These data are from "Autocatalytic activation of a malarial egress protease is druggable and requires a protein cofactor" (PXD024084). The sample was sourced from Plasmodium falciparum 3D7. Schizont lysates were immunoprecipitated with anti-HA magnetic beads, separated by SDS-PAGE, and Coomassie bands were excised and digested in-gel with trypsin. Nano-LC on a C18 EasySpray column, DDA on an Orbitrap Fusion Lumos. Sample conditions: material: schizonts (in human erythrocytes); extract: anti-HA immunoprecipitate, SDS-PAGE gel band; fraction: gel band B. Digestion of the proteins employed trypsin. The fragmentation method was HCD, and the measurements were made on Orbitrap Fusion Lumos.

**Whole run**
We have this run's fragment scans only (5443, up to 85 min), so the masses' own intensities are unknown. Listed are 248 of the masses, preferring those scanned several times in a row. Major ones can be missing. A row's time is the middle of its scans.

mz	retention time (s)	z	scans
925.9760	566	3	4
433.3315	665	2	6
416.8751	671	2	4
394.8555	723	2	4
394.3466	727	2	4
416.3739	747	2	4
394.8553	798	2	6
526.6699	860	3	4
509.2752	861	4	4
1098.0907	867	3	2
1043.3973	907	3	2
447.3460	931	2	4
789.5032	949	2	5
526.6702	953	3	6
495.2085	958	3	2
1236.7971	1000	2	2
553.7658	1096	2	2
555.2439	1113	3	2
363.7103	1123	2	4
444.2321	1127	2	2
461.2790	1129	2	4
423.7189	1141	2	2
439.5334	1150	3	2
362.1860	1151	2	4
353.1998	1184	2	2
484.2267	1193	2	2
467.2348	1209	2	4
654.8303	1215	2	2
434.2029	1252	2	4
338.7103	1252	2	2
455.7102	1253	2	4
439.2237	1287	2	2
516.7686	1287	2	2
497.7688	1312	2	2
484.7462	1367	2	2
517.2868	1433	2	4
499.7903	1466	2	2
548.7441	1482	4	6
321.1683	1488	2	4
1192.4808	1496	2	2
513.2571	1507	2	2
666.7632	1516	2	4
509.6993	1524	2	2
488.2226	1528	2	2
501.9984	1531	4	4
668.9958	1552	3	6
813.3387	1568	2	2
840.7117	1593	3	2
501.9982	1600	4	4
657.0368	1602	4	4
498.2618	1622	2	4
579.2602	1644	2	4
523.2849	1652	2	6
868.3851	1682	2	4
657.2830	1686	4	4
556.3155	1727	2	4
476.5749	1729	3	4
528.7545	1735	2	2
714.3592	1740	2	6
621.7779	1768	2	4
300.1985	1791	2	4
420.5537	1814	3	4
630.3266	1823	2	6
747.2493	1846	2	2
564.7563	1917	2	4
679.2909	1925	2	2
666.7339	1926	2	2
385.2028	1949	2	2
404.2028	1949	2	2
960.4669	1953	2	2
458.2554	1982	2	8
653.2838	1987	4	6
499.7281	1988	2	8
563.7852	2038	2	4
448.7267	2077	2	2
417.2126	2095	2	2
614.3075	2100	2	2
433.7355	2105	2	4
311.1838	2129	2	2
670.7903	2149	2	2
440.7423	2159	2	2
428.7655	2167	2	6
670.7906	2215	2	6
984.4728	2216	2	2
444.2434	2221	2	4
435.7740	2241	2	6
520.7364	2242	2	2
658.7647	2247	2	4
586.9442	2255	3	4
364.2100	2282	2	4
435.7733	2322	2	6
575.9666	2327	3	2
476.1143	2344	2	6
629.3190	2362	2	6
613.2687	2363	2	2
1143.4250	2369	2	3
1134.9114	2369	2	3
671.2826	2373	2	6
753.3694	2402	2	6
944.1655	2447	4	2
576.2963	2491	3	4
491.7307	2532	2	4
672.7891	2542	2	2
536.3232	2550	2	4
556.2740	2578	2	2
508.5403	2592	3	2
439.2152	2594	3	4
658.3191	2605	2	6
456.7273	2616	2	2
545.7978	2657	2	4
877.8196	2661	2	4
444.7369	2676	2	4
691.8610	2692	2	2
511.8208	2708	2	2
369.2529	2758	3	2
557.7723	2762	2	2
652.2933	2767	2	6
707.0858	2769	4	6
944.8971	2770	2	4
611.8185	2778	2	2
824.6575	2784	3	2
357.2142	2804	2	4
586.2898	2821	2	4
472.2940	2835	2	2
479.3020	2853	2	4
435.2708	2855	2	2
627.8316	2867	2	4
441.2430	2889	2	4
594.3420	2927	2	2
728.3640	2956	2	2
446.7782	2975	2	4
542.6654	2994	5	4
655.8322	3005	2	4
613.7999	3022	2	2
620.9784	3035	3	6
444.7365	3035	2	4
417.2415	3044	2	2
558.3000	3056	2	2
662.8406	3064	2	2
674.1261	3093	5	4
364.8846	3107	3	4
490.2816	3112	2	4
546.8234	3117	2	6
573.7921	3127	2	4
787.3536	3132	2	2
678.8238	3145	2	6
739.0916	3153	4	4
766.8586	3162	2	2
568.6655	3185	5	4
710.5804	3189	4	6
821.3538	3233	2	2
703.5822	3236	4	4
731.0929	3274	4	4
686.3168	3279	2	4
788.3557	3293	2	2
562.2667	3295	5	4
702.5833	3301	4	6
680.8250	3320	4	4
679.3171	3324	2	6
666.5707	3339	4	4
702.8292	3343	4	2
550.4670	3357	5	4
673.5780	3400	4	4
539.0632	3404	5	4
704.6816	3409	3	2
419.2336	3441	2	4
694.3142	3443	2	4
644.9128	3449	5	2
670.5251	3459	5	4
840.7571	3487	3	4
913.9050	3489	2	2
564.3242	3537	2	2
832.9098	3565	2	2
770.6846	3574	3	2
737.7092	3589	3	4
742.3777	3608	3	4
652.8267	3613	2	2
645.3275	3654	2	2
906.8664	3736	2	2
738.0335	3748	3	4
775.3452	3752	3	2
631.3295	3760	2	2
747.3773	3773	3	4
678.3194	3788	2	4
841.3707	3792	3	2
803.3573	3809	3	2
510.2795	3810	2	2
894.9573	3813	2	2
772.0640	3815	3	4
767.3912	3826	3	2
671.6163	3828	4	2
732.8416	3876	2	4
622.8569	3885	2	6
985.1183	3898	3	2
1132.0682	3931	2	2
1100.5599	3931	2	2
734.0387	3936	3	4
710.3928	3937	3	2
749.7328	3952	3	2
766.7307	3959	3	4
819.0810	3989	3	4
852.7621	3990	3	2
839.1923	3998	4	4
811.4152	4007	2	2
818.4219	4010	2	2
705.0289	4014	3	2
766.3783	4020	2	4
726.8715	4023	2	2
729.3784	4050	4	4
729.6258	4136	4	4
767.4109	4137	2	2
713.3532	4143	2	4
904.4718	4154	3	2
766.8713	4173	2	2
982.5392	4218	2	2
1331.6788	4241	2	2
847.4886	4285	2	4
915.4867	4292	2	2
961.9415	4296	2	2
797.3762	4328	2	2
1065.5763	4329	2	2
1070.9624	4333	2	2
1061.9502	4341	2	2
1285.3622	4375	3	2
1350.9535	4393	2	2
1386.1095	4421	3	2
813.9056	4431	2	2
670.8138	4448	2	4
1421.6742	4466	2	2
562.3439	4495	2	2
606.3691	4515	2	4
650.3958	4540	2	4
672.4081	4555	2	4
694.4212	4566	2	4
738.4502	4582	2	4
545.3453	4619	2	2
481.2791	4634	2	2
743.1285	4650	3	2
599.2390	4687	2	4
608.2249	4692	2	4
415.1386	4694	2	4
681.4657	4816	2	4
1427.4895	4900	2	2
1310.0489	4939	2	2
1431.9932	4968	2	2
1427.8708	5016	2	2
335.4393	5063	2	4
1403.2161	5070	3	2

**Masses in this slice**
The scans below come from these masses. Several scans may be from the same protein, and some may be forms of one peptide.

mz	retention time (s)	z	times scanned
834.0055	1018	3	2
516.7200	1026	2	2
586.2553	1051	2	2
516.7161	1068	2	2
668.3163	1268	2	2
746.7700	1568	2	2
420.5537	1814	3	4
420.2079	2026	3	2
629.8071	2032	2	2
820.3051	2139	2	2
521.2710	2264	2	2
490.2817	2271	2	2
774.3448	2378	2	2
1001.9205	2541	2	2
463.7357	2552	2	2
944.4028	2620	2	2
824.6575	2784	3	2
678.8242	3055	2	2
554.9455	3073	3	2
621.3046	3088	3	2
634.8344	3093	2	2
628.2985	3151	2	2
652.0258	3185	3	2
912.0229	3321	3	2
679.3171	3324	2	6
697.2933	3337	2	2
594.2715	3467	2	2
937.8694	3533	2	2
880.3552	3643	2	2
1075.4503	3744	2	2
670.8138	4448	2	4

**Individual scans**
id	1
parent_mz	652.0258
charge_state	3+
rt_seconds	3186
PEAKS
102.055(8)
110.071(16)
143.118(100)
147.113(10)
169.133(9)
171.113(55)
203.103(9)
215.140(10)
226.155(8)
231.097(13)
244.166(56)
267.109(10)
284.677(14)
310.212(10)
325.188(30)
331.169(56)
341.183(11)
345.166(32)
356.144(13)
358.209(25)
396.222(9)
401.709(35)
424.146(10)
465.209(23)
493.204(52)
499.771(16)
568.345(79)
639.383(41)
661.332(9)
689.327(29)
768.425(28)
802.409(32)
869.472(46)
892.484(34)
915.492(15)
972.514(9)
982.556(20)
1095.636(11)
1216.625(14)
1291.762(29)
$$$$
First choice: AAPE[Methyl]E[Methyl]HPVLLTEAPLNPK
Estimated confidence: highly likely, 85%
Fragment matches:
| m/z | ion |
|---|---|
| 102.055 | immonium E |
| 110.071 | immonium H |
| 147.113 | y1 |
| 226.155 | y2-18 |
| 244.166 | y2 |
| 284.677 | y5^2+ |
| 310.212 | internal PVL |
| 325.188 | internal PLN |
| 341.183 | y3-17 |
| 358.209 | y3 |
| 396.222 | internal APLN |
| 568.345 | y5 |
| 639.383 | y6 |
| 768.425 | y7 |
| 869.472 | y8 |
| 972.514 | b9 |
| 982.556 | y9 |
| 1095.636 | y10 |
| 1291.762 | y12 |

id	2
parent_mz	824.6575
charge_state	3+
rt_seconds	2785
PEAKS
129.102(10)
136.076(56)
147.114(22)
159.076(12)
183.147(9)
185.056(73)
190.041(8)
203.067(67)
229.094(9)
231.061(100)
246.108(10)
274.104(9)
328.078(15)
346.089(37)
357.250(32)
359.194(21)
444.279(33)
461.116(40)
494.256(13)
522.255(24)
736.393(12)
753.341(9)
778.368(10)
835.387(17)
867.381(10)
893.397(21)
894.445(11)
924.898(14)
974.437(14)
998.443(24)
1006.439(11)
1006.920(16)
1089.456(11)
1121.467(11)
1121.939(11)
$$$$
First choice: DDDDYDNNSYEKDM[Oxidation]YESPIK
Estimated confidence: almost certain, 99%
Fragment matches:
| m/z | ion |
|---|---|
| 129.102 | y1-18 |
| 136.076 | immonium Y |
| 147.114 | y1 |
| 203.067 | a2 |
| 229.094 | internal NN |
| 231.061 | b2 |
| 328.078 | b3-18 |
| 346.089 | b3 |
| 357.250 | y3 |
| 444.279 | y4 |
| 461.116 | b4 |
| 736.393 | y6 |
| 753.341 | y12^2+ |
| 835.387 | y14-64^2+ |
| 867.381 | y14^2+ |
| 924.898 | y15^2+ |
| 974.437 | y16-64^2+ |
| 998.443 | y8 |
| 1006.439 | y16^2+ |
| 1089.456 | y18-64^2+ |
| 1121.467 | y18^2+ |

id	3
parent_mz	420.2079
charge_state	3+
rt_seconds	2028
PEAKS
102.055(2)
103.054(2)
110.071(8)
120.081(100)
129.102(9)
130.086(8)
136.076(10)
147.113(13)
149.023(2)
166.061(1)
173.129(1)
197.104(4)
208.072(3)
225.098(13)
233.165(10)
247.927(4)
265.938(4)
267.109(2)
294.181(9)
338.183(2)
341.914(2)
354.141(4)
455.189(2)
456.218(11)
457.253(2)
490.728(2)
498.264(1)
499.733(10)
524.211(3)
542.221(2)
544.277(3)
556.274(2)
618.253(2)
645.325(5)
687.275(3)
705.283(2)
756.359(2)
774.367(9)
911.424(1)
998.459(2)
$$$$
First choice: FISHETSYFK
Estimated confidence: almost certain, 99%
Fragment matches:
| m/z | ion |
|---|---|
| 102.055 | immonium E |
| 110.071 | immonium H |
| 120.081 | immonium F |
| 129.102 | y1-18 |
| 130.086 | y1-17 |
| 136.076 | immonium Y |
| 147.113 | y1 |
| 197.104 | internal SH-28 |
| 225.098 | internal SH |
| 233.165 | a2 |
| 267.109 | internal HE |
| 294.181 | y2 |
| 338.183 | internal ISH |
| 354.141 | internal SHE |
| 455.189 | internal SHET |
| 456.218 | y7^2+ |
| 490.728 | y8-18^2+ |
| 499.733 | y8^2+ |
| 544.277 | y4 |
| 556.274 | y9^2+ |
| 645.325 | y5 |
| 756.359 | y6-18 |
| 774.367 | y6 |
| 911.424 | y7 |
| 998.459 | y8 |

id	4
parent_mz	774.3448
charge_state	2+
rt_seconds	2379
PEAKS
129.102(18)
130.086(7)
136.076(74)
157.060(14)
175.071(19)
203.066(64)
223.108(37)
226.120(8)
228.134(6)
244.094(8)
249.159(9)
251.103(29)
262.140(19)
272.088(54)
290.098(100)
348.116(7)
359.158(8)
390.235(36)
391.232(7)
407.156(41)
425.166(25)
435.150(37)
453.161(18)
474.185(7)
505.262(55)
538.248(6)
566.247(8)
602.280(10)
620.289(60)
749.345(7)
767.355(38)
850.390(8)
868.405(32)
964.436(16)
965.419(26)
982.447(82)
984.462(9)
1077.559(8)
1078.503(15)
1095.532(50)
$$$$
First choice: SDSYLNTFN[Deamidated]DKDK
Estimated confidence: almost certain, 99%
Fragment matches:
| m/z | ion |
|---|---|
| 129.102 | y1-18 |
| 130.086 | y1-17 |
| 136.076 | immonium Y |
| 175.071 | a2 |
| 203.066 | b2 |
| 223.108 | internal SY-28 |
| 228.134 | internal LN |
| 251.103 | internal SY |
| 262.140 | y2 |
| 272.088 | b3-18 |
| 290.098 | b3 |
| 359.158 | internal N[Deamidated]DK |
| 390.235 | y3 |
| 425.166 | a4 |
| 435.150 | b4-18 |
| 453.161 | b4 |
| 474.185 | internal N[Deamidated]DKD |
| 505.262 | y4 |
| 538.248 | a5 |
| 566.247 | b5 |
| 602.280 | y5-18 |
| 620.289 | y5 |
| 749.345 | y6-18 |
| 767.355 | y6 |
| 850.390 | y7-18 |
| 868.405 | y7 |
| 964.436 | y8-18 |
| 965.419 | y8-17 |
| 982.447 | y8 |
| 1078.503 | y9-17 |
| 1095.532 | y9 |

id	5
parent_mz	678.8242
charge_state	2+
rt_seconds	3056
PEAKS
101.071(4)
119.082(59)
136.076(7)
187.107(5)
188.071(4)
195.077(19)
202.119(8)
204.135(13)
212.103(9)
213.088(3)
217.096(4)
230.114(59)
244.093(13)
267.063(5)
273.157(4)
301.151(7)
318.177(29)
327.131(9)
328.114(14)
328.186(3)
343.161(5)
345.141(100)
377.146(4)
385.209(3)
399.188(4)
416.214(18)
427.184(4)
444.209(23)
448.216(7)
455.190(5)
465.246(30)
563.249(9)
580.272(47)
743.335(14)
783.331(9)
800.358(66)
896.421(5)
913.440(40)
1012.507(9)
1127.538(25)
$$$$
First choice: TQDVIGYDFNGK
Estimated confidence: almost certain, 99%
Fragment matches:
| m/z | ion |
|---|---|
| 101.071 | immonium Q |
| 136.076 | immonium Y |
| 187.107 | y2-17 |
| 202.119 | a2 |
| 204.135 | y2 |
| 212.103 | b2-18 |
| 213.088 | b2-17 |
| 230.114 | b2 |
| 244.093 | internal QD |
| 301.151 | y3-17 |
| 318.177 | y3 |
| 327.131 | b3-18 |
| 328.114 | b3-17 |
| 328.186 | internal DVI |
| 343.161 | internal QDV |
| 345.141 | b3 |
| 377.146 | internal DFN |
| 385.209 | internal DVIG |
| 416.214 | a4 |
| 427.184 | b4-17 |
| 444.209 | b4 |
| 448.216 | y4-17 |
| 465.246 | y4 |
| 563.249 | y5-17 |
| 580.272 | y5 |
| 743.335 | y6 |
| 783.331 | y7-17 |
| 800.358 | y7 |
| 896.421 | y8-17 |
| 913.440 | y8 |
| 1012.507 | y9 |
| 1127.538 | y10 |

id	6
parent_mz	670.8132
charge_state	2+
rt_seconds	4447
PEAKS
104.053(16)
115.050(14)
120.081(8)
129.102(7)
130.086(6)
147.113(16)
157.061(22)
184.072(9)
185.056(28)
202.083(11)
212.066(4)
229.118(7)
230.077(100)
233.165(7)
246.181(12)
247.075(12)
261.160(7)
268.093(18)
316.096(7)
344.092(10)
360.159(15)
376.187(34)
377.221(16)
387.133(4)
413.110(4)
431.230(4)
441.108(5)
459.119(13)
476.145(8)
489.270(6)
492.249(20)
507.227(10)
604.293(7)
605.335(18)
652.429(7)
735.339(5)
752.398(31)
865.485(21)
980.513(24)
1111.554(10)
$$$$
First choice: NN[Deamidated]MDLFIDMVK
Estimated confidence: more likely than not, 75%
Alternatives: N[Deamidated]NMDLFIDMVK [less likely, 25%]
Fragment matches (best match):
| m/z | ion |
|---|---|
| 104.053 | immonium M |
| 120.081 | immonium F |
| 129.102 | y1-18 |
| 130.086 | y1-17 |
| 147.113 | y1 |
| 202.083 | a2 |
| 212.066 | b2-18 |
| 229.118 | internal DL |
| 230.077 | b2 |
| 233.165 | internal LF-28 |
| 246.181 | y2 |
| 247.075 | internal N[Deamidated]M |
| 261.160 | internal LF |
| 344.092 | b3-17 |
| 360.159 | internal MDL |
| 376.187 | internal DLF |
| 377.221 | y3 |
| 459.119 | b4-17 |
| 476.145 | b4 |
| 489.270 | internal DLFI |
| 492.249 | y4 |
| 507.227 | internal MDLF |
| 605.335 | y5 |
| 752.398 | y6 |
| 865.485 | y7 |
| 980.513 | y8 |
| 1111.554 | y9 |

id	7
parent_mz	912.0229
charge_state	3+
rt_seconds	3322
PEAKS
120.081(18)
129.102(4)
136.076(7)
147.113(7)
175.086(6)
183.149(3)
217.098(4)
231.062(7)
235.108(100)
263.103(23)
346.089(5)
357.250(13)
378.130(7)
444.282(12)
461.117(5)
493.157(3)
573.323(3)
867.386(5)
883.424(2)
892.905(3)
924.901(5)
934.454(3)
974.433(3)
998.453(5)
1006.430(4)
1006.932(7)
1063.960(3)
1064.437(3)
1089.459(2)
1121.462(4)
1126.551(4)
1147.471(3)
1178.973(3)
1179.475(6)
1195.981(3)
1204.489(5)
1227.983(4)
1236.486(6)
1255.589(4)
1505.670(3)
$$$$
Against scan 2, the neutral mass is about 262.10 Da heavier. Recurring here: that scan's y1, y3, y4, y8, y14^2+, y15^2+, y16^2+ and y18^2+. Shifted by that mass: that scan's b2 to 493.157 (b4 here).
First choice: DFDDDDYDNNSYEKDM[Oxidation]YESPIK
Estimated confidence: almost certain, 99%
Fragment matches:
| m/z | ion |
|---|---|
| 120.081 | immonium F |
| 129.102 | y1-18 |
| 136.076 | immonium Y |
| 147.113 | y1 |
| 231.062 | internal DD |
| 235.108 | a2 |
| 263.103 | b2 |
| 346.089 | internal DDD |
| 357.250 | y3 |
| 378.130 | b3 |
| 444.282 | y4 |
| 461.117 | internal DDDD |
| 493.157 | b4 |
| 573.323 | y5 |
| 867.386 | y14^2+ |
| 883.424 | y7 |
| 892.905 | y15-64^2+ |
| 924.901 | y15^2+ |
| 934.454 | y8-64 |
| 974.433 | y16-64^2+ |
| 998.453 | y8 |
| 1006.430 | y16^2+ |
| 1006.932 | y16^2+ isotope |
| 1089.459 | y18-64^2+ |
| 1121.462 | y18^2+ |
| 1126.551 | y9 |
| 1178.973 | y19^2+ |
| 1179.475 | y19^2+ isotope |
| 1204.489 | y20-64^2+ |
| 1227.983 | y20-17^2+ |
| 1236.486 | y20^2+ |
| 1255.589 | y10 |

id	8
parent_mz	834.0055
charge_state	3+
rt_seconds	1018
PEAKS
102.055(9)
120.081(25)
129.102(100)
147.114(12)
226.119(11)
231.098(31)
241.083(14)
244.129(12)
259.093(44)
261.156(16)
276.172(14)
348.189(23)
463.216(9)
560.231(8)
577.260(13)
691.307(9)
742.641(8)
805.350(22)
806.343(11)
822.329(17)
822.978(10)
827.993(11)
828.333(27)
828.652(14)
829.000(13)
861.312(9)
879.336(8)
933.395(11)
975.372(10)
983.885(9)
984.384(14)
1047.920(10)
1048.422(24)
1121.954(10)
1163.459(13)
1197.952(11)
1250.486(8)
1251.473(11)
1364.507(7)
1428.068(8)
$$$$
First choice: EEFKN[Deamidated]DDKENSDDQNNNDSNK
Estimated confidence: highly likely, 90%
Fragment matches:
| m/z | ion |
|---|---|
| 102.055 | a1 |
| 120.081 | immonium F |
| 129.102 | y1-18 |
| 147.114 | y1 |
| 231.098 | a2 |
| 241.083 | b2-18 |
| 244.129 | y2-17 |
| 259.093 | b2 |
| 261.156 | y2 |
| 276.172 | internal FK |
| 348.189 | y3 |
| 463.216 | y4 |
| 560.231 | y5-17 |
| 577.260 | y5 |
| 691.307 | y6 |
| 805.350 | y7 |
| 827.993 | parent-18^3+ |
| 828.333 | parent-17^3+ |
| 861.312 | b7-18 |
| 879.336 | b7 |
| 933.395 | y8 |
| 975.372 | y17-17^2+ |
| 983.885 | y17^2+ |
| 984.384 | y17^2+ isotope |
| 1047.920 | y18^2+ |
| 1048.422 | y9 |
| 1163.459 | y10 |
| 1250.486 | y11 |
| 1364.507 | y12 |

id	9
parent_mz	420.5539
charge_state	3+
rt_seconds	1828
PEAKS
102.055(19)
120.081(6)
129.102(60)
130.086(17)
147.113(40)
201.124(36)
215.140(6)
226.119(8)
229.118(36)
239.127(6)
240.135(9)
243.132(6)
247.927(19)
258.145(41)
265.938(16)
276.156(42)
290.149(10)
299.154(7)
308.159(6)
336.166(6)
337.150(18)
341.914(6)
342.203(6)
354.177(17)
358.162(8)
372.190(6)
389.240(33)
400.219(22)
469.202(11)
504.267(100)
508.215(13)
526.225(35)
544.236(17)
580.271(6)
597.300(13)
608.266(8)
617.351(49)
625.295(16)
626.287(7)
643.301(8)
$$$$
First choice: ENKN[Deamidated]GVIDLEK
Estimated confidence: highly likely, 95%
Fragment matches:
| m/z | ion |
|---|---|
| 102.055 | a1 |
| 129.102 | y1-18 |
| 130.086 | y1-17 |
| 147.113 | y1 |
| 201.124 | internal ID-28 |
| 215.140 | internal LE-28 |
| 229.118 | internal ID |
| 243.132 | internal LE |
| 258.145 | y2-18 |
| 276.156 | y2 |
| 342.203 | internal IDL |
| 354.177 | b3-18 |
| 358.162 | internal DLE |
| 372.190 | b3 |
| 389.240 | y3 |
| 400.219 | internal KN[Deamidated]GV |
| 469.202 | b4-18 |
| 504.267 | y4 |
| 526.225 | b5-18 |
| 544.236 | b5 |
| 617.351 | y5 |
| 625.295 | b6-18 |
| 643.301 | b6 |

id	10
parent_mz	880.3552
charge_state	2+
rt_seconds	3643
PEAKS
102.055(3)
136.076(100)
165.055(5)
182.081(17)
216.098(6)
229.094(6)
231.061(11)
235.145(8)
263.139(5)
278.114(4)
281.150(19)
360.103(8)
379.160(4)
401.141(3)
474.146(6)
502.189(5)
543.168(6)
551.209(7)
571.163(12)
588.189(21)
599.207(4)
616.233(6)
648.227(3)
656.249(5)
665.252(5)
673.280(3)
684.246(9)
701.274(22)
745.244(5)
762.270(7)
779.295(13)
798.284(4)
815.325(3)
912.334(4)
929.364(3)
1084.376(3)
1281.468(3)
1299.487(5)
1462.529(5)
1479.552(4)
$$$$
First choice: DDENNINNGDTNYVY
Estimated confidence: almost certain, 99%
Fragment matches:
| m/z | ion |
|---|---|
| 102.055 | immonium E |
| 136.076 | immonium Y |
| 182.081 | y1 |
| 216.098 | internal TN |
| 229.094 | internal NN |
| 231.061 | b2 |
| 263.139 | y2-18 |
| 278.114 | internal NY |
| 281.150 | y2 |
| 360.103 | b3 |
| 379.160 | internal TNY |
| 401.141 | internal NNGD |
| 474.146 | b4 |
| 571.163 | b5-17 |
| 588.189 | b5 |
| 673.280 | a6 |
| 684.246 | b6-17 |
| 701.274 | b6 |
| 798.284 | b7-17 |
| 912.334 | b8-17 |
| 929.364 | b8 |
| 1084.376 | b10-17 |
| 1462.529 | b13-17 |
| 1479.552 | b13 |

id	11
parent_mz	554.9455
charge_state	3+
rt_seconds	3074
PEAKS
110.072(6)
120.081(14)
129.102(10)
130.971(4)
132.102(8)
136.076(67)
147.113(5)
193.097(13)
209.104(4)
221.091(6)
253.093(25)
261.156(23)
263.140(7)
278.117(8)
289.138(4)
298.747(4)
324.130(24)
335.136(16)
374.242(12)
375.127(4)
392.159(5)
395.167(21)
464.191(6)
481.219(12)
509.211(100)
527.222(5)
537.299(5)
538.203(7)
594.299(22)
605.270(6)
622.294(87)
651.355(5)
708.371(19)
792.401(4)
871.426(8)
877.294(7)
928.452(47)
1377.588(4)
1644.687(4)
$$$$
First choice: DHAANIIGYGNYINK
Estimated confidence: almost certain, 99%
Fragment matches:
| m/z | ion |
|---|---|
| 110.072 | immonium H |
| 129.102 | y1-18 |
| 136.076 | immonium Y |
| 147.113 | y1 |
| 193.097 | internal GY-28 |
| 209.104 | internal HA |
| 221.091 | internal GY |
| 253.093 | b2 |
| 261.156 | y2 |
| 324.130 | b3 |
| 335.136 | internal YGN |
| 374.242 | y3 |
| 392.159 | internal GYGN |
| 395.167 | b4 |
| 481.219 | a5 |
| 509.211 | b5 |
| 537.299 | y4 |
| 594.299 | a6 |
| 605.270 | b6-17 |
| 622.294 | b6 |
| 708.371 | y6 |
| 792.401 | b8 |
| 871.426 | y7 |
| 928.452 | y8 |

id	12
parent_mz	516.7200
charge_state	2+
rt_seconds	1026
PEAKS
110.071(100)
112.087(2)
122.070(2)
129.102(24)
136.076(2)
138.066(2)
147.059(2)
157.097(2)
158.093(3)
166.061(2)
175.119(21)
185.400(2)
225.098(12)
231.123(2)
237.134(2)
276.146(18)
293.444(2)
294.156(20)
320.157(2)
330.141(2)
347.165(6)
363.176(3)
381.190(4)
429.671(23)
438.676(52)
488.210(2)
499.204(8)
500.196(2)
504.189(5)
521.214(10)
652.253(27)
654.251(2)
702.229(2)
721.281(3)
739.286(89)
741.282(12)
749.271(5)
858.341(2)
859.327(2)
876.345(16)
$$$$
First choice: GVHSMC[Propionamide]GDR
Estimated confidence: highly likely, 90%
Fragment matches:
| m/z | ion |
|---|---|
| 110.071 | immonium H |
| 112.087 | immonium R-17 |
| 129.102 | a2 |
| 157.097 | b2 |
| 158.093 | y1-17 |
| 175.119 | y1 |
| 225.098 | internal HS |
| 237.134 | internal VH |
| 276.146 | b3-18 |
| 294.156 | b3 |
| 330.141 | y3-17 |
| 347.165 | y3 |
| 363.176 | b4-18 |
| 381.190 | b4 |
| 438.676 | y7^2+ |
| 488.210 | y8^2+ |
| 504.189 | y4-17 |
| 521.214 | y4 |
| 652.253 | y5 |
| 721.281 | y6-18 |
| 739.286 | y6 |
| 858.341 | y7-18 |
| 859.327 | y7-17 |
| 876.345 | y7 |

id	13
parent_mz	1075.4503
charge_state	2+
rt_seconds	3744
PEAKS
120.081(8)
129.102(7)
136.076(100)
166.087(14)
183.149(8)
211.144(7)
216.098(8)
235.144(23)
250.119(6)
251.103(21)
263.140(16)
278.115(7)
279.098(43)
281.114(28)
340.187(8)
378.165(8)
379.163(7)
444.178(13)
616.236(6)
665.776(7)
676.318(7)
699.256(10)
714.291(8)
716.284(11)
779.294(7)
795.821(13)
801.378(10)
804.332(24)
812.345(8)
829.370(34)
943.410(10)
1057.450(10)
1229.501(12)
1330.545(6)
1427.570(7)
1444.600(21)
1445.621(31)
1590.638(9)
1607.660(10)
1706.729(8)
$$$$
First choice: KDDENNINNGDTNYVYDF
Estimated confidence: almost certain, 99%
Fragment matches:
| m/z | ion |
|---|---|
| 120.081 | immonium F |
| 136.076 | immonium Y |
| 166.087 | y1 |
| 216.098 | internal TN |
| 235.144 | internal YV-28 |
| 250.119 | internal NY-28 |
| 251.103 | internal YD-28 |
| 263.140 | internal YV |
| 278.115 | internal NY |
| 279.098 | internal YD |
| 281.114 | y2 |
| 378.165 | internal VYD |
| 379.163 | internal TNY |
| 444.178 | y3 |
| 665.776 | b12^2+ |
| 699.256 | b6-17 |
| 714.291 | b13-17^2+ |
| 716.284 | b6 |
| 795.821 | b14-17^2+ |
| 801.378 | a7 |
| 804.332 | b14^2+ |
| 812.345 | b7-17 |
| 829.370 | b7 |
| 943.410 | b8 |
| 1057.450 | b9 |
| 1229.501 | b11 |
| 1330.545 | b12 |
| 1427.570 | b13-17 |
| 1444.600 | b13 |
| 1590.638 | b14-17 |
| 1607.660 | b14 |
| 1706.729 | b15 |

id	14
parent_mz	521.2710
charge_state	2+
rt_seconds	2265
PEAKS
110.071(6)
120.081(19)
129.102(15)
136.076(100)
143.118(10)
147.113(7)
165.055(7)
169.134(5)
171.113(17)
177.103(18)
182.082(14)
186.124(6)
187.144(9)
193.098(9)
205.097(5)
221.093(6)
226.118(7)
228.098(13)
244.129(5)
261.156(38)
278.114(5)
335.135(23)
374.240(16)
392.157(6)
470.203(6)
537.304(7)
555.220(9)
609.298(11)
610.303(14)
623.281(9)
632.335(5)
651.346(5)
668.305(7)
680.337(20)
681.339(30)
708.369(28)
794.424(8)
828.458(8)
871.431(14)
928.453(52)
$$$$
Relative to scan 11, the neutral mass is about 621.29 Da lighter. The peaks in common include that scan's y1, y2, y3, y4, y6, y7 and y8. Moved by the same mass: scan 11's b8 to 171.113 (b2 here).
First choice: IGYGNYINK
Estimated confidence: almost certain, 99%
Fragment matches:
| m/z | ion |
|---|---|
| 129.102 | y1-18 |
| 136.076 | immonium Y |
| 143.118 | a2 |
| 147.113 | y1 |
| 171.113 | b2 |
| 193.098 | internal GY-28 |
| 221.093 | internal GY |
| 244.129 | y2-17 |
| 261.156 | y2 |
| 278.114 | internal NY |
| 335.135 | internal YGN |
| 374.240 | y3 |
| 392.157 | internal GYGN |
| 537.304 | y4 |
| 651.346 | y5 |
| 668.305 | b6 |
| 708.369 | y6 |
| 871.431 | y7 |
| 928.453 | y8 |

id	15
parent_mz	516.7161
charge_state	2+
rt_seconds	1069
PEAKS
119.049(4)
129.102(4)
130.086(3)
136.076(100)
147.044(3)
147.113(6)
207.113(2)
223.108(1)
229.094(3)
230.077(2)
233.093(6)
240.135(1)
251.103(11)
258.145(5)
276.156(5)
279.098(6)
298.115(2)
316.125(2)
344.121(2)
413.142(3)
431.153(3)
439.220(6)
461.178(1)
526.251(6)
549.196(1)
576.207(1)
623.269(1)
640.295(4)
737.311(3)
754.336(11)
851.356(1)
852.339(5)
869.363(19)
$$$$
First choice: YDNNSYEK
Estimated confidence: almost certain, 99%
Fragment matches:
| m/z | ion |
|---|---|
| 129.102 | y1-18 |
| 130.086 | y1-17 |
| 136.076 | immonium Y |
| 147.113 | y1 |
| 229.094 | internal NN |
| 230.077 | internal DN |
| 251.103 | a2 |
| 258.145 | y2-18 |
| 276.156 | y2 |
| 279.098 | b2 |
| 298.115 | internal NNS-18 |
| 316.125 | internal NNS |
| 344.121 | internal DNN |
| 431.153 | internal DNNS |
| 439.220 | y3 |
| 526.251 | y4 |
| 576.207 | b5-18 |
| 623.269 | y5-17 |
| 640.295 | y5 |
| 737.311 | y6-17 |
| 754.336 | y6 |
| 851.356 | y7-18 |
| 852.339 | y7-17 |
| 869.363 | y7 |

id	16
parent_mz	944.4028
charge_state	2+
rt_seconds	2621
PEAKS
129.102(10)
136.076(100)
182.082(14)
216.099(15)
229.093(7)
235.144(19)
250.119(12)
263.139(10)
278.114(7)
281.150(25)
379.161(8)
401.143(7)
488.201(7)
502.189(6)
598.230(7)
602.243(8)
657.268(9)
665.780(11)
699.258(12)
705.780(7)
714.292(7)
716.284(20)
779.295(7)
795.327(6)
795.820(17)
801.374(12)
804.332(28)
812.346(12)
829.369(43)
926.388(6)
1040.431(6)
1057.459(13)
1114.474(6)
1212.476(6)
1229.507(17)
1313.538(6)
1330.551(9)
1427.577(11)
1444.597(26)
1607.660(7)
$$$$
Against scan 10, the neutral mass is about 128.10 Da heavier. Shared peaks include scan 10's y1 and y2. Shifted by that mass: that scan's b3 to 488.201 (b4 here), b4 to 602.243 (b5 here), b5 to 716.284 (b6 here), b6 to 829.369 (b7 here), b8 to 1057.459 (b9 here).
First choice: KDDENNINNGDTNYVY
Estimated confidence: almost certain, 99%
Fragment matches:
| m/z | ion |
|---|---|
| 136.076 | immonium Y |
| 182.082 | y1 |
| 216.099 | internal TN |
| 229.093 | internal NN |
| 250.119 | internal NY-28 |
| 263.139 | y2-18 |
| 278.114 | internal NY |
| 281.150 | y2 |
| 379.161 | internal TNY |
| 401.143 | internal NNGD |
| 488.201 | b4 |
| 602.243 | b5 |
| 657.268 | b12-17^2+ |
| 665.780 | b12^2+ |
| 699.258 | b6-17 |
| 714.292 | b13-17^2+ |
| 716.284 | b6 |
| 795.327 | b14-18^2+ |
| 795.820 | b14-17^2+ |
| 801.374 | a7 |
| 804.332 | b14^2+ |
| 812.346 | b7-17 |
| 829.369 | b7 |
| 926.388 | b8-17 |
| 1040.431 | b9-17 |
| 1057.459 | b9 |
| 1114.474 | b10 |
| 1212.476 | b11-17 |
| 1229.507 | b11 |
| 1313.538 | b12-17 |
| 1330.551 | b12 |
| 1427.577 | b13-17 |
| 1444.597 | b13 |
| 1607.660 | b14 |

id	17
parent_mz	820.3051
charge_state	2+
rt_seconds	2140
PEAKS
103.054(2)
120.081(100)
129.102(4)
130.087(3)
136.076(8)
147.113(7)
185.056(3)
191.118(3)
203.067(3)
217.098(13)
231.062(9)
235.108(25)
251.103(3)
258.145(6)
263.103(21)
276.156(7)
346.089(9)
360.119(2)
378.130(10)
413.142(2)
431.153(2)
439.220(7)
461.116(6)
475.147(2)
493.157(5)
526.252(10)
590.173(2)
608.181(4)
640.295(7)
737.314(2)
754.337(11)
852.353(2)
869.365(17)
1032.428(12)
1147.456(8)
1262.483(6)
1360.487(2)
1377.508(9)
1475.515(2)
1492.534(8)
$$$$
Compared with scan 15, this peptide measures about 607.18 Da heavier. Shared peaks include scan 15's y1, y2, y3, y4, y5, y6 and y7.
First choice: FDDDDYDNNSYEK
Estimated confidence: almost certain, 99%
Fragment matches:
| m/z | ion |
|---|---|
| 120.081 | immonium F |
| 129.102 | y1-18 |
| 130.087 | y1-17 |
| 136.076 | immonium Y |
| 147.113 | y1 |
| 203.067 | internal DD-28 |
| 231.062 | internal DD |
| 235.108 | a2 |
| 251.103 | internal SY |
| 258.145 | y2-18 |
| 263.103 | b2 |
| 276.156 | y2 |
| 346.089 | internal DDD |
| 360.119 | b3-18 |
| 378.130 | b3 |
| 431.153 | internal DNNS |
| 439.220 | y3 |
| 461.116 | internal DDDD |
| 475.147 | b4-18 |
| 493.157 | b4 |
| 526.252 | y4 |
| 590.173 | b5-18 |
| 608.181 | b5 |
| 640.295 | y5 |
| 737.314 | y6-17 |
| 754.337 | y6 |
| 869.365 | y7 |
| 1032.428 | y8 |
| 1147.456 | y9 |
| 1262.483 | y10 |
| 1360.487 | y11-17 |
| 1377.508 | y11 |
| 1492.534 | y12 |

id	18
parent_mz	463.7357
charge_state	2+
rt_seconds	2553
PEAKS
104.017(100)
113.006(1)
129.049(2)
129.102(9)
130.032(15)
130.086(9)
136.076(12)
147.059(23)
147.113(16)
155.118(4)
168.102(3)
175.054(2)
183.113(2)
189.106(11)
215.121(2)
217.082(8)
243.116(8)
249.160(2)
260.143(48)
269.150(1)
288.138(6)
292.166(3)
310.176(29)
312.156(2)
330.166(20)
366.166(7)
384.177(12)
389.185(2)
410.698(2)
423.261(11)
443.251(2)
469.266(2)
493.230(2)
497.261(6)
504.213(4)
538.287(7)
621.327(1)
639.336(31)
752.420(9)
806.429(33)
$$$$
First choice: QM[Oxidation]LDLYK
Estimated confidence: more likely than not, 65%
Alternatives: KMEDYIK [less likely, 5%]
Fragment matches (best match):
| m/z | ion |
|---|---|
| 129.102 | y1-18 |
| 130.086 | y1-17 |
| 136.076 | immonium Y |
| 147.113 | y1 |
| 292.166 | y2-18 |
| 310.176 | y2 |
| 389.185 | b3 |
| 423.261 | y3 |
| 504.213 | b4 |
| 538.287 | y4 |

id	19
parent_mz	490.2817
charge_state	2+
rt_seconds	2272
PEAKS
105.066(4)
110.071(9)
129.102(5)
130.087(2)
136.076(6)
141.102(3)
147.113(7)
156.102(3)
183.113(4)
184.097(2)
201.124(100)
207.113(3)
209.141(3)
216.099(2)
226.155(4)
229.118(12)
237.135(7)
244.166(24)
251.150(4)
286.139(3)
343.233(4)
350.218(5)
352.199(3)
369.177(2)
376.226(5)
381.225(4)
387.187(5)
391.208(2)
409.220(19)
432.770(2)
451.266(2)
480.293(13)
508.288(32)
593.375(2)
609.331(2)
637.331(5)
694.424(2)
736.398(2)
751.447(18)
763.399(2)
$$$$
First choice: DLGTIHVPK
Estimated confidence: almost certain, 99%
Fragment matches:
| m/z | ion |
|---|---|
| 110.071 | immonium H |
| 129.102 | y1-18 |
| 130.087 | y1-17 |
| 147.113 | y1 |
| 201.124 | a2 |
| 209.141 | internal HV-28 |
| 226.155 | y2-18 |
| 229.118 | b2 |
| 237.135 | internal HV |
| 244.166 | y2 |
| 251.150 | internal IH |
| 286.139 | b3 |
| 343.233 | y3 |
| 350.218 | internal IHV |
| 352.199 | internal TIH |
| 369.177 | b4-18 |
| 376.226 | y7^2+ |
| 387.187 | b4 |
| 409.220 | internal GTIH |
| 432.770 | y8^2+ |
| 451.266 | internal TIHV |
| 480.293 | y4 |
| 593.375 | y5 |
| 609.331 | a6 |
| 637.331 | b6 |
| 694.424 | y6 |
| 736.398 | b7 |
| 751.447 | y7 |

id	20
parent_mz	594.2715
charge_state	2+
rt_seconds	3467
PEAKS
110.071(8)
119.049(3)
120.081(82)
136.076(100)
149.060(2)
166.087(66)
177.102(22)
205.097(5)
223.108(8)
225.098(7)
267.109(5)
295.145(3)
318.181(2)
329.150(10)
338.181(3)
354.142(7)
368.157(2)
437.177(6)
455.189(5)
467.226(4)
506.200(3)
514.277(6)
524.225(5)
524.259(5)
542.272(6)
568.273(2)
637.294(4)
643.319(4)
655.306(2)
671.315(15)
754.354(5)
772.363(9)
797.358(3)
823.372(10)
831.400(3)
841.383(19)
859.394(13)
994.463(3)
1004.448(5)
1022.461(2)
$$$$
First choice: GFISHETSYF
Estimated confidence: almost certain, 99%
Fragment matches:
| m/z | ion |
|---|---|
| 110.071 | immonium H |
| 120.081 | immonium F |
| 136.076 | immonium Y |
| 166.087 | y1 |
| 177.102 | a2 |
| 205.097 | b2 |
| 225.098 | internal SH |
| 267.109 | internal HE |
| 318.181 | b3 |
| 329.150 | y2 |
| 338.181 | internal ISH |
| 354.142 | internal SHE |
| 368.157 | internal HET |
| 455.189 | internal SHET |
| 467.226 | internal ISHE |
| 514.277 | a5 |
| 524.259 | b5-18 |
| 542.272 | b5 |
| 643.319 | a6 |
| 671.315 | b6 |
| 754.354 | b7-18 |
| 772.363 | b7 |
| 831.400 | a8 |
| 841.383 | b8-18 |
| 859.394 | b8 |
| 994.463 | a9 |
| 1004.448 | b9-18 |
| 1022.461 | b9 |

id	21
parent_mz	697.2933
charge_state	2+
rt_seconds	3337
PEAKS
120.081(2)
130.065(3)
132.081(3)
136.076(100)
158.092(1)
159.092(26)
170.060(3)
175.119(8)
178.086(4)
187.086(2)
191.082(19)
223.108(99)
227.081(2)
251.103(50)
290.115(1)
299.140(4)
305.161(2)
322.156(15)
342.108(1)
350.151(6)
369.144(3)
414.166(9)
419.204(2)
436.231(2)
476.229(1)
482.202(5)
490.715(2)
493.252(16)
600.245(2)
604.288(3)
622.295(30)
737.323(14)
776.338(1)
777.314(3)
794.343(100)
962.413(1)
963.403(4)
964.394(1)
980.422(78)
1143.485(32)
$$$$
First choice: SYYWGDEGNFR
Estimated confidence: almost certain, 99%
Fragment matches:
| m/z | ion |
|---|---|
| 120.081 | immonium F |
| 136.076 | immonium Y |
| 158.092 | y1-17 |
| 159.092 | immonium W |
| 175.119 | y1 |
| 223.108 | a2 |
| 251.103 | b2 |
| 305.161 | y2-17 |
| 322.156 | internal YW-28 |
| 350.151 | internal YW |
| 414.166 | b3 |
| 419.204 | y3-17 |
| 436.231 | y3 |
| 476.229 | y4-17 |
| 482.202 | y8-17^2+ |
| 490.715 | y8^2+ |
| 493.252 | y4 |
| 600.245 | b4 |
| 604.288 | y5-18 |
| 622.295 | y5 |
| 737.323 | y6 |
| 776.338 | y7-18 |
| 777.314 | y7-17 |
| 794.343 | y7 |
| 962.413 | y8-18 |
| 963.403 | y8-17 |
| 980.422 | y8 |
| 1143.485 | y9 |

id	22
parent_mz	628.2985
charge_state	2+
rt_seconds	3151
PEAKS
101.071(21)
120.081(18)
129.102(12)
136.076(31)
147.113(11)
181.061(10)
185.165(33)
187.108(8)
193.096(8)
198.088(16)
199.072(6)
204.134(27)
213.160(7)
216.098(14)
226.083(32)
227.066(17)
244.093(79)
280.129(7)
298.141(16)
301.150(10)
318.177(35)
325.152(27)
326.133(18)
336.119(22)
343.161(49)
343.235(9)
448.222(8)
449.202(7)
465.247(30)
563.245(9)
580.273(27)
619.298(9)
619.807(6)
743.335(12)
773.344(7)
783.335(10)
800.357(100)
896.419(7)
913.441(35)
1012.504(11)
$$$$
Relative to scan 5, this peptide measures about 101.05 Da lighter. The peaks in common include scan 5's y2, y3, y4, y5, y6, y7, y8 and y9. Shifted by that mass: that scan's b3 to 244.093 (b2 here), b4 to 343.161 (b3 here).
First choice: QDVIGYDFNGK
Estimated confidence: almost certain, 99%
Fragment matches:
| m/z | ion |
|---|---|
| 101.071 | a1 |
| 120.081 | immonium F |
| 129.102 | y1-18 |
| 136.076 | immonium Y |
| 147.113 | y1 |
| 185.165 | internal VI-28 |
| 187.108 | y2-17 |
| 204.134 | y2 |
| 213.160 | internal VI |
| 216.098 | a2 |
| 226.083 | b2-18 |
| 227.066 | b2-17 |
| 244.093 | b2 |
| 301.150 | y3-17 |
| 318.177 | y3 |
| 325.152 | b3-18 |
| 326.133 | b3-17 |
| 336.119 | internal GYD |
| 343.161 | b3 |
| 448.222 | y4-17 |
| 449.202 | internal IGYD |
| 465.247 | y4 |
| 563.245 | y5-17 |
| 580.273 | y5 |
| 619.298 | parent-18^2+ |
| 743.335 | y6 |
| 773.344 | b7-18 |
| 783.335 | y7-17 |
| 800.357 | y7 |
| 896.419 | y8-17 |
| 913.441 | y8 |
| 1012.504 | y9 |

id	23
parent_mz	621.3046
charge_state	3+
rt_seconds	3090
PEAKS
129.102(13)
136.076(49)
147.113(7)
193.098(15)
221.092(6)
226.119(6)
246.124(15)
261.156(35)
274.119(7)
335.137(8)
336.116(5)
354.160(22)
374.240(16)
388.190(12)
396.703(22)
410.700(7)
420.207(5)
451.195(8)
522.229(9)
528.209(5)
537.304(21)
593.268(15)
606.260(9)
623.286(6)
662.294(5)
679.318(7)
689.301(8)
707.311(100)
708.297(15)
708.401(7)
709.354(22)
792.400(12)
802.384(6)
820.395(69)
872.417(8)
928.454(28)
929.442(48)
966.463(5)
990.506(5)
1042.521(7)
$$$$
Relative to scan 11, the neutral mass is about 199.08 Da heavier. Recurring here: that scan's y1, y2, y3 and y4.
First choice: TPDHAANIIGYGN[Deamidated]YINK
Estimated confidence: almost certain, 98%
Fragment matches:
| m/z | ion |
|---|---|
| 129.102 | y1-18 |
| 136.076 | immonium Y |
| 147.113 | y1 |
| 193.098 | internal GY-28 |
| 221.092 | internal GY |
| 261.156 | y2 |
| 354.160 | b7^2+ |
| 374.240 | y3 |
| 410.700 | b8^2+ |
| 451.195 | b4 |
| 522.229 | b5 |
| 537.304 | y4 |
| 593.268 | b6 |
| 606.260 | internal PDHAAN |
| 679.318 | a7 |
| 689.301 | b7-18 |
| 707.311 | b7 |
| 709.354 | y6 |
| 792.400 | a8 |
| 802.384 | b8-18 |
| 820.395 | b8 |
| 872.417 | y7 |
| 929.442 | y8 |
| 990.506 | b10 |
| 1042.521 | y9 |

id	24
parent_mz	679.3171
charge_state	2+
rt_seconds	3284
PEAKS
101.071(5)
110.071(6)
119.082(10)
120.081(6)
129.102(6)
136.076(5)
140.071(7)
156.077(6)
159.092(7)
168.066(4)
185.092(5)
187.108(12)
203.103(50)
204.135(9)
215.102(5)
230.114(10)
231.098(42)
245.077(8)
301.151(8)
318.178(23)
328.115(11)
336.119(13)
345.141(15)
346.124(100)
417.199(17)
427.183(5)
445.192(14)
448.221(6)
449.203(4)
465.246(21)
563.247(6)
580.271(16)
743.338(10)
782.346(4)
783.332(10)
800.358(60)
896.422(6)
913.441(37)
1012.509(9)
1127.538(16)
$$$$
Relative to scan 5, the neutral mass is about 0.99 Da heavier. The peaks in common include that scan's y3, y4, y5, y6, y7, y8, y9 and y10. Shifted by that mass: scan 5's b2 to 231.098, b3 to 346.124, b4 to 445.192.
First choice: TQ[Deamidated]DVIGYDFNGK
Estimated confidence: almost certain, 98%
Fragment matches:
| m/z | ion |
|---|---|
| 120.081 | immonium F |
| 129.102 | y1-18 |
| 136.076 | immonium Y |
| 187.108 | y2-17 |
| 203.103 | a2 |
| 204.135 | y2 |
| 215.102 | internal DV |
| 231.098 | b2 |
| 245.077 | internal Q[Deamidated]D |
| 301.151 | y3-17 |
| 318.178 | y3 |
| 328.115 | b3-18 |
| 336.119 | internal GYD |
| 346.124 | b3 |
| 417.199 | a4 |
| 427.183 | b4-18 |
| 445.192 | b4 |
| 448.221 | y4-17 |
| 449.203 | internal IGYD |
| 465.246 | y4 |
| 563.247 | y5-17 |
| 580.271 | y5 |
| 743.338 | y6 |
| 782.346 | y7-18 |
| 783.332 | y7-17 |
| 800.358 | y7 |
| 896.422 | y8-17 |
| 913.441 | y8 |
| 1012.509 | y9 |
| 1127.538 | y10 |

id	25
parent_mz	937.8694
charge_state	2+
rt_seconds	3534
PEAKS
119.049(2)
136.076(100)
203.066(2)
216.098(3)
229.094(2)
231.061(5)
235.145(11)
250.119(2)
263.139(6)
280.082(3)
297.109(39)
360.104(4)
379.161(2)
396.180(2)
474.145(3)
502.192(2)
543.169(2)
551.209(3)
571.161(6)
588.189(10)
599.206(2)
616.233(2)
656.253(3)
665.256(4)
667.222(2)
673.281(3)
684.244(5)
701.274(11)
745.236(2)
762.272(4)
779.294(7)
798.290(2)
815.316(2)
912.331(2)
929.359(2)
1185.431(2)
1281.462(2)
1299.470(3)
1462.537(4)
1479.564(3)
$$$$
Against scan 10, this peptide measures about 115.03 Da heavier. The peaks in common include that scan's b2, b3, b4, b5, b6, b8 and b13. Shifted by that mass: scan 10's y1 to 297.109 (y2 here), y2 to 396.180 (y3 here).
First choice: DDENNINNGDTNYVYD
Estimated confidence: almost certain, 99%
Fragment matches:
| m/z | ion |
|---|---|
| 136.076 | immonium Y |
| 203.066 | a2 |
| 216.098 | internal TN |
| 229.094 | internal NN |
| 231.061 | b2 |
| 235.145 | internal YV-28 |
| 263.139 | internal YV |
| 297.109 | y2 |
| 360.104 | b3 |
| 379.161 | internal TNY |
| 396.180 | y3 |
| 474.145 | b4 |
| 571.161 | b5-17 |
| 588.189 | b5 |
| 656.253 | y5-17 |
| 673.281 | y5 |
| 684.244 | b6-17 |
| 701.274 | b6 |
| 798.290 | b7-17 |
| 815.316 | b7 |
| 912.331 | b8-17 |
| 929.359 | b8 |
| 1185.431 | b11-17 |
| 1299.470 | b12-17 |
| 1462.537 | b13-17 |
| 1479.564 | b13 |

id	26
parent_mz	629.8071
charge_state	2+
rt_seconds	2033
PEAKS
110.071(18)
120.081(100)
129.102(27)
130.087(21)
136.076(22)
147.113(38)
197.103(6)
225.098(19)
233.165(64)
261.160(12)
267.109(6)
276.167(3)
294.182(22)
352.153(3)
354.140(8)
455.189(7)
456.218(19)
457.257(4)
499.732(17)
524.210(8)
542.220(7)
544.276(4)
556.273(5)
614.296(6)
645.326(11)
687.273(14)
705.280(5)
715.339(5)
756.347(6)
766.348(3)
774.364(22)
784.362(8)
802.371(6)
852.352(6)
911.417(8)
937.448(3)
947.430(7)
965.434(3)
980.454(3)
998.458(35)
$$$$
Same neutral mass as scan 3, at another charge and at about the same time. Shared peaks include scan 3's y4, y5, y6, y7, y7^2+, y8, y8^2+ and y9^2+.
First choice: FISHETSYFK
Estimated confidence: almost certain, 99%
Fragment matches:
| m/z | ion |
|---|---|
| 110.071 | immonium H |
| 120.081 | immonium F |
| 129.102 | y1-18 |
| 130.087 | y1-17 |
| 136.076 | immonium Y |
| 147.113 | y1 |
| 197.103 | internal SH-28 |
| 225.098 | internal SH |
| 233.165 | a2 |
| 261.160 | b2 |
| 267.109 | internal HE |
| 294.182 | y2 |
| 352.153 | internal TSY |
| 354.140 | internal SHE |
| 455.189 | internal SHET |
| 456.218 | y7^2+ |
| 499.732 | y8^2+ |
| 544.276 | y4 |
| 556.273 | y9^2+ |
| 614.296 | b5 |
| 645.326 | y5 |
| 715.339 | b6 |
| 756.347 | y6-18 |
| 774.364 | y6 |
| 784.362 | b7-18 |
| 802.371 | b7 |
| 911.417 | y7 |
| 947.430 | b8-18 |
| 965.434 | b8 |
| 980.454 | y8-18 |
| 998.458 | y8 |

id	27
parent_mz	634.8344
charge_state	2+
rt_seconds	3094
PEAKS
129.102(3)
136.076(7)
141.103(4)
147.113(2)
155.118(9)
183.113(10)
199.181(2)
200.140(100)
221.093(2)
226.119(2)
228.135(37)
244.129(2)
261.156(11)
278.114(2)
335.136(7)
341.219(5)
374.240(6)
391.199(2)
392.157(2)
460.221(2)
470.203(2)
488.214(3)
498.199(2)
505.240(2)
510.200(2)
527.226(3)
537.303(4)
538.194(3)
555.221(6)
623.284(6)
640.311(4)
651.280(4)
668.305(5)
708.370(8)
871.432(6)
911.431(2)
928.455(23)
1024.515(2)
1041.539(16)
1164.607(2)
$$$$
Compared with scan 14, the neutral mass is about 227.13 Da heavier. Recurring here: that scan's y1, y2, y3, y4, y6, y7 and y8.
First choice: NIIGYGNYINK
Estimated confidence: almost certain, 99%
Fragment matches:
| m/z | ion |
|---|---|
| 129.102 | y1-18 |
| 136.076 | immonium Y |
| 147.113 | y1 |
| 200.140 | a2 |
| 221.093 | internal GY |
| 228.135 | b2 |
| 244.129 | y2-17 |
| 261.156 | y2 |
| 278.114 | internal NY |
| 335.136 | internal YGN |
| 341.219 | b3 |
| 374.240 | y3 |
| 391.199 | internal NYI |
| 392.157 | internal GYGN |
| 498.199 | internal YGNY |
| 505.240 | internal NYIN |
| 537.303 | y4 |
| 708.370 | y6 |
| 871.432 | y7 |
| 911.431 | y8-17 |
| 928.455 | y8 |
| 1024.515 | y9-17 |
| 1041.539 | y9 |

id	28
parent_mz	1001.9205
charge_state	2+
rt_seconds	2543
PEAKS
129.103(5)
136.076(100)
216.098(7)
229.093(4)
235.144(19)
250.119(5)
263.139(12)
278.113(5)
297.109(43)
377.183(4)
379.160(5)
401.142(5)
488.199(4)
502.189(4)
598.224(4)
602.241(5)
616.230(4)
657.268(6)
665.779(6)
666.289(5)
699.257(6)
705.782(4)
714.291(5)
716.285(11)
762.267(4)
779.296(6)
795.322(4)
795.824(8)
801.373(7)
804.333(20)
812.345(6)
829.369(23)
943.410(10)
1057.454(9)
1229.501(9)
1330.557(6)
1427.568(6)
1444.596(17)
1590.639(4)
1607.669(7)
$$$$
Against scan 16, the neutral mass is about 115.04 Da heavier. The peaks in common include scan 16's b7, b9, b11, b12, b12^2+, b13, b14 and b14^2+. Moved by the same mass: scan 16's y1 to 297.109 (y2 here).
First choice: KDDENNINNGDTNYVYD
Estimated confidence: highly likely, 90%
Fragment matches:
| m/z | ion |
|---|---|
| 136.076 | immonium Y |
| 216.098 | internal TN |
| 229.093 | internal NN |
| 235.144 | internal YV-28 |
| 250.119 | internal NY-28 |
| 263.139 | internal YV |
| 278.113 | internal NY |
| 297.109 | y2 |
| 377.183 | internal NYV |
| 379.160 | internal TNY |
| 401.142 | internal NNGD |
| 488.199 | b4 |
| 602.241 | b5 |
| 657.268 | b12-17^2+ |
| 665.779 | b12^2+ |
| 699.257 | b6-17 |
| 714.291 | b13-17^2+ |
| 716.285 | b6 |
| 795.322 | b14-18^2+ |
| 795.824 | b14-17^2+ |
| 801.373 | a7 |
| 804.333 | b14^2+ |
| 812.345 | b7-17 |
| 829.369 | b7 |
| 943.410 | b8 |
| 1057.454 | b9 |
| 1229.501 | b11 |
| 1330.557 | b12 |
| 1427.568 | b13-17 |
| 1444.596 | b13 |
| 1590.639 | b14-17 |
| 1607.669 | b14 |

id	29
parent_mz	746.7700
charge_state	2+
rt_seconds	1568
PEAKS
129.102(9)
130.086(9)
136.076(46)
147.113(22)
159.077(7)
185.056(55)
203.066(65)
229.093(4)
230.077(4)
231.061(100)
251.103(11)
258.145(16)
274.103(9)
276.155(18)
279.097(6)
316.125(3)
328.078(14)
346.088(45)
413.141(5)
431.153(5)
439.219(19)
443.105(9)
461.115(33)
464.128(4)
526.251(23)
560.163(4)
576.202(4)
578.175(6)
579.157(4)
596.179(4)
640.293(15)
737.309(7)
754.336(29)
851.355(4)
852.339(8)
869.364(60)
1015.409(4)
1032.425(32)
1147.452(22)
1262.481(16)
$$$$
Compared with scan 17, this peptide measures about 147.07 Da lighter. Shared peaks include that scan's y3, y4, y5, y6, y7, y8, y9 and y10. Shifted by that mass: scan 17's b3 to 231.061 (b2 here), b4 to 346.088 (b3 here), b5 to 461.115 (b4 here).
First choice: DDDDYDNNSYEK
Estimated confidence: almost certain, 99%
Fragment matches:
| m/z | ion |
|---|---|
| 129.102 | y1-18 |
| 130.086 | y1-17 |
| 136.076 | immonium Y |
| 147.113 | y1 |
| 203.066 | a2 |
| 229.093 | internal NN |
| 230.077 | internal DN |
| 231.061 | b2 |
| 251.103 | internal SY |
| 258.145 | y2-18 |
| 276.155 | y2 |
| 279.097 | internal DY |
| 316.125 | internal NNS |
| 328.078 | b3-18 |
| 346.088 | b3 |
| 431.153 | internal DNNS |
| 439.219 | y3 |
| 443.105 | b4-18 |
| 461.115 | b4 |
| 526.251 | y4 |
| 640.293 | y5 |
| 737.309 | y6-17 |
| 754.336 | y6 |
| 851.355 | y7-18 |
| 852.339 | y7-17 |
| 869.364 | y7 |
| 1015.409 | y8-17 |
| 1032.425 | y8 |
| 1147.452 | y9 |
| 1262.481 | y10 |

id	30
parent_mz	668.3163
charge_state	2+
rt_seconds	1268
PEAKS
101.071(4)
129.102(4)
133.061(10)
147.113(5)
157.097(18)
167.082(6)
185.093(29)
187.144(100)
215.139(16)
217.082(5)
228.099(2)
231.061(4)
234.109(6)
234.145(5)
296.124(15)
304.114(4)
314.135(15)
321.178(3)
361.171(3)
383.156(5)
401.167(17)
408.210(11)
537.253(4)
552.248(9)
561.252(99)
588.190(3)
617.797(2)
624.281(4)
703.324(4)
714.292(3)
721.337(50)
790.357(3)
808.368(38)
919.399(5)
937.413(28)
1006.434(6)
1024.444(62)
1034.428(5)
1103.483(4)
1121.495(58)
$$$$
First choice: TLPSESPSESSSK
Estimated confidence: almost certain, 99%
Fragment matches:
| m/z | ion |
|---|---|
| 129.102 | y1-18 |
| 147.113 | y1 |
| 157.097 | internal PS-28 |
| 167.082 | internal PS-18 |
| 185.093 | internal PS |
| 187.144 | a2 |
| 215.139 | b2 |
| 217.082 | internal SE |
| 234.145 | y2 |
| 296.124 | internal PSE-18 |
| 304.114 | internal SES |
| 314.135 | internal PSE |
| 321.178 | y3 |
| 361.171 | y7^2+ |
| 401.167 | internal PSES |
| 408.210 | y4 |
| 537.253 | y5 |
| 552.248 | y11-18^2+ |
| 561.252 | y11^2+ |
| 617.797 | y12^2+ |
| 624.281 | y6 |
| 703.324 | y7-18 |
| 721.337 | y7 |
| 790.357 | y8-18 |
| 808.368 | y8 |
| 919.399 | y9-18 |
| 937.413 | y9 |
| 1006.434 | y10-18 |
| 1024.444 | y10 |
| 1103.483 | y11-18 |
| 1121.495 | y11 |

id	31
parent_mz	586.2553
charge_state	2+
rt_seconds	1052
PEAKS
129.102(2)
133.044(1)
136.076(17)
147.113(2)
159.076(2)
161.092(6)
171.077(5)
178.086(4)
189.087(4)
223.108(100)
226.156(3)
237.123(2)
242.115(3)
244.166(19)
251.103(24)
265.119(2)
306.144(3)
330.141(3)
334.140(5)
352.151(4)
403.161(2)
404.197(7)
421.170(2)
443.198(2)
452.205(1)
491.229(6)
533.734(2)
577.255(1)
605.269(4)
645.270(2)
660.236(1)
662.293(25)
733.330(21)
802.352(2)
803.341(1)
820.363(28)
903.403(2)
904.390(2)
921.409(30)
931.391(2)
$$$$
First choice: SYTSAGNSC[Carbamidomethyl]PK
Estimated confidence: almost certain, 99%
Fragment matches:
| m/z | ion |
|---|---|
| 129.102 | y1-18 |
| 133.044 | immonium C(cam) |
| 136.076 | immonium Y |
| 147.113 | y1 |
| 159.076 | internal SA |
| 161.092 | internal TS-28 |
| 171.077 | internal TS-18 |
| 189.087 | internal TS |
| 223.108 | a2 |
| 226.156 | y2-18 |
| 237.123 | internal YT-28 |
| 244.166 | y2 |
| 251.103 | b2 |
| 265.119 | internal YT |
| 330.141 | internal SAGN |
| 334.140 | b3-18 |
| 352.151 | b3 |
| 404.197 | y3 |
| 421.170 | b4-18 |
| 452.205 | y9-18^2+ |
| 491.229 | y4 |
| 533.734 | y10-18^2+ |
| 577.255 | parent-18^2+ |
| 605.269 | y5 |
| 645.270 | y6-17 |
| 662.293 | y6 |
| 733.330 | y7 |
| 802.352 | y8-18 |
| 803.341 | y8-17 |
| 820.363 | y8 |
| 903.403 | y9-18 |
| 904.390 | y9-17 |
| 921.409 | y9 |

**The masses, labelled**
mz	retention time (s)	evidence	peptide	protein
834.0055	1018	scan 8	EEFKN[Deamidated]DDKENSDDQNNNDSNK	SERA6
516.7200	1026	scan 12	GVHSMC[Propionamide]GDR	SERA6
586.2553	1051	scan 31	SYTSAGNSC[Carbamidomethyl]PK	SERA6
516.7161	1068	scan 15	YDNNSYEK	SERA6
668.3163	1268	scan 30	TLPSESPSESSSK	SERA6
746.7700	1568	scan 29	DDDDYDNNSYEK	SERA6
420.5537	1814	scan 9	ENKN[Deamidated]GVIDLEK	SERA6
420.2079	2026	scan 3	FISHETSYFK	SERA6
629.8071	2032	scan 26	FISHETSYFK	SERA6
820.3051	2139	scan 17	FDDDDYDNNSYEK	SERA6
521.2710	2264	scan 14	IGYGNYINK	SERA6
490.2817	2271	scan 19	DLGTIHVPK	SERA6
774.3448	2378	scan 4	SDSYLNTFN[Deamidated]DKDK	SERA6
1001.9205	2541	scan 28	KDDENNINNGDTNYVYD	SERA6
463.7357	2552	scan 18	QM[Oxidation]LDLYK (uncertain)	-
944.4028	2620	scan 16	KDDENNINNGDTNYVY	SERA6
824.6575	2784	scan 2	DDDDYDNNSYEKDM[Oxidation]YESPIK	SERA6
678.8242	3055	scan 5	TQDVIGYDFNGK	SERA6
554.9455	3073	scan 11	DHAANIIGYGNYINK	SERA6
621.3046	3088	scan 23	TPDHAANIIGYGN[Deamidated]YINK	SERA6
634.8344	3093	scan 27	NIIGYGNYINK	SERA6
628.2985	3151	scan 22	QDVIGYDFNGK	SERA6
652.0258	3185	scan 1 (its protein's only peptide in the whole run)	AAPE[Methyl]E[Methyl]HPVLLTEAPLNPK	ACT1 (rests on one peptide)
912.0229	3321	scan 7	DFDDDDYDNNSYEKDM[Oxidation]YESPIK	SERA6
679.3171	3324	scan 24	TQ[Deamidated]DVIGYDFNGK	SERA6
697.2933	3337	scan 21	SYYWGDEGNFR	SERA6
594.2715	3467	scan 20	GFISHETSYF	SERA6
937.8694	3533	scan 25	DDENNINNGDTNYVYD	SERA6
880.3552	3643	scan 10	DDENNINNGDTNYVY	SERA6
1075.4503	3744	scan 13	KDDENNINNGDTNYVYDF	SERA6
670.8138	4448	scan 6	NN[Deamidated]MDLFIDMVK (site uncertain)	SERA6

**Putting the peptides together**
- Scans 2, 3, 4, 5, 6, 7, 8, 9, 10, 11, 12, 13, 14, 15, 16, 17, 19, 20, 21, 22, 23, 24, 25, 26, 27, 28, 29, 30 and 31: 27 peptides of Serine-repeat antigen protein 6 (SERA6, Q9TY96). These scans cover residues 490-515, 528-597, 712-722, 750-771, 786-823, 838-848 and 871-879 of its 1031 residues.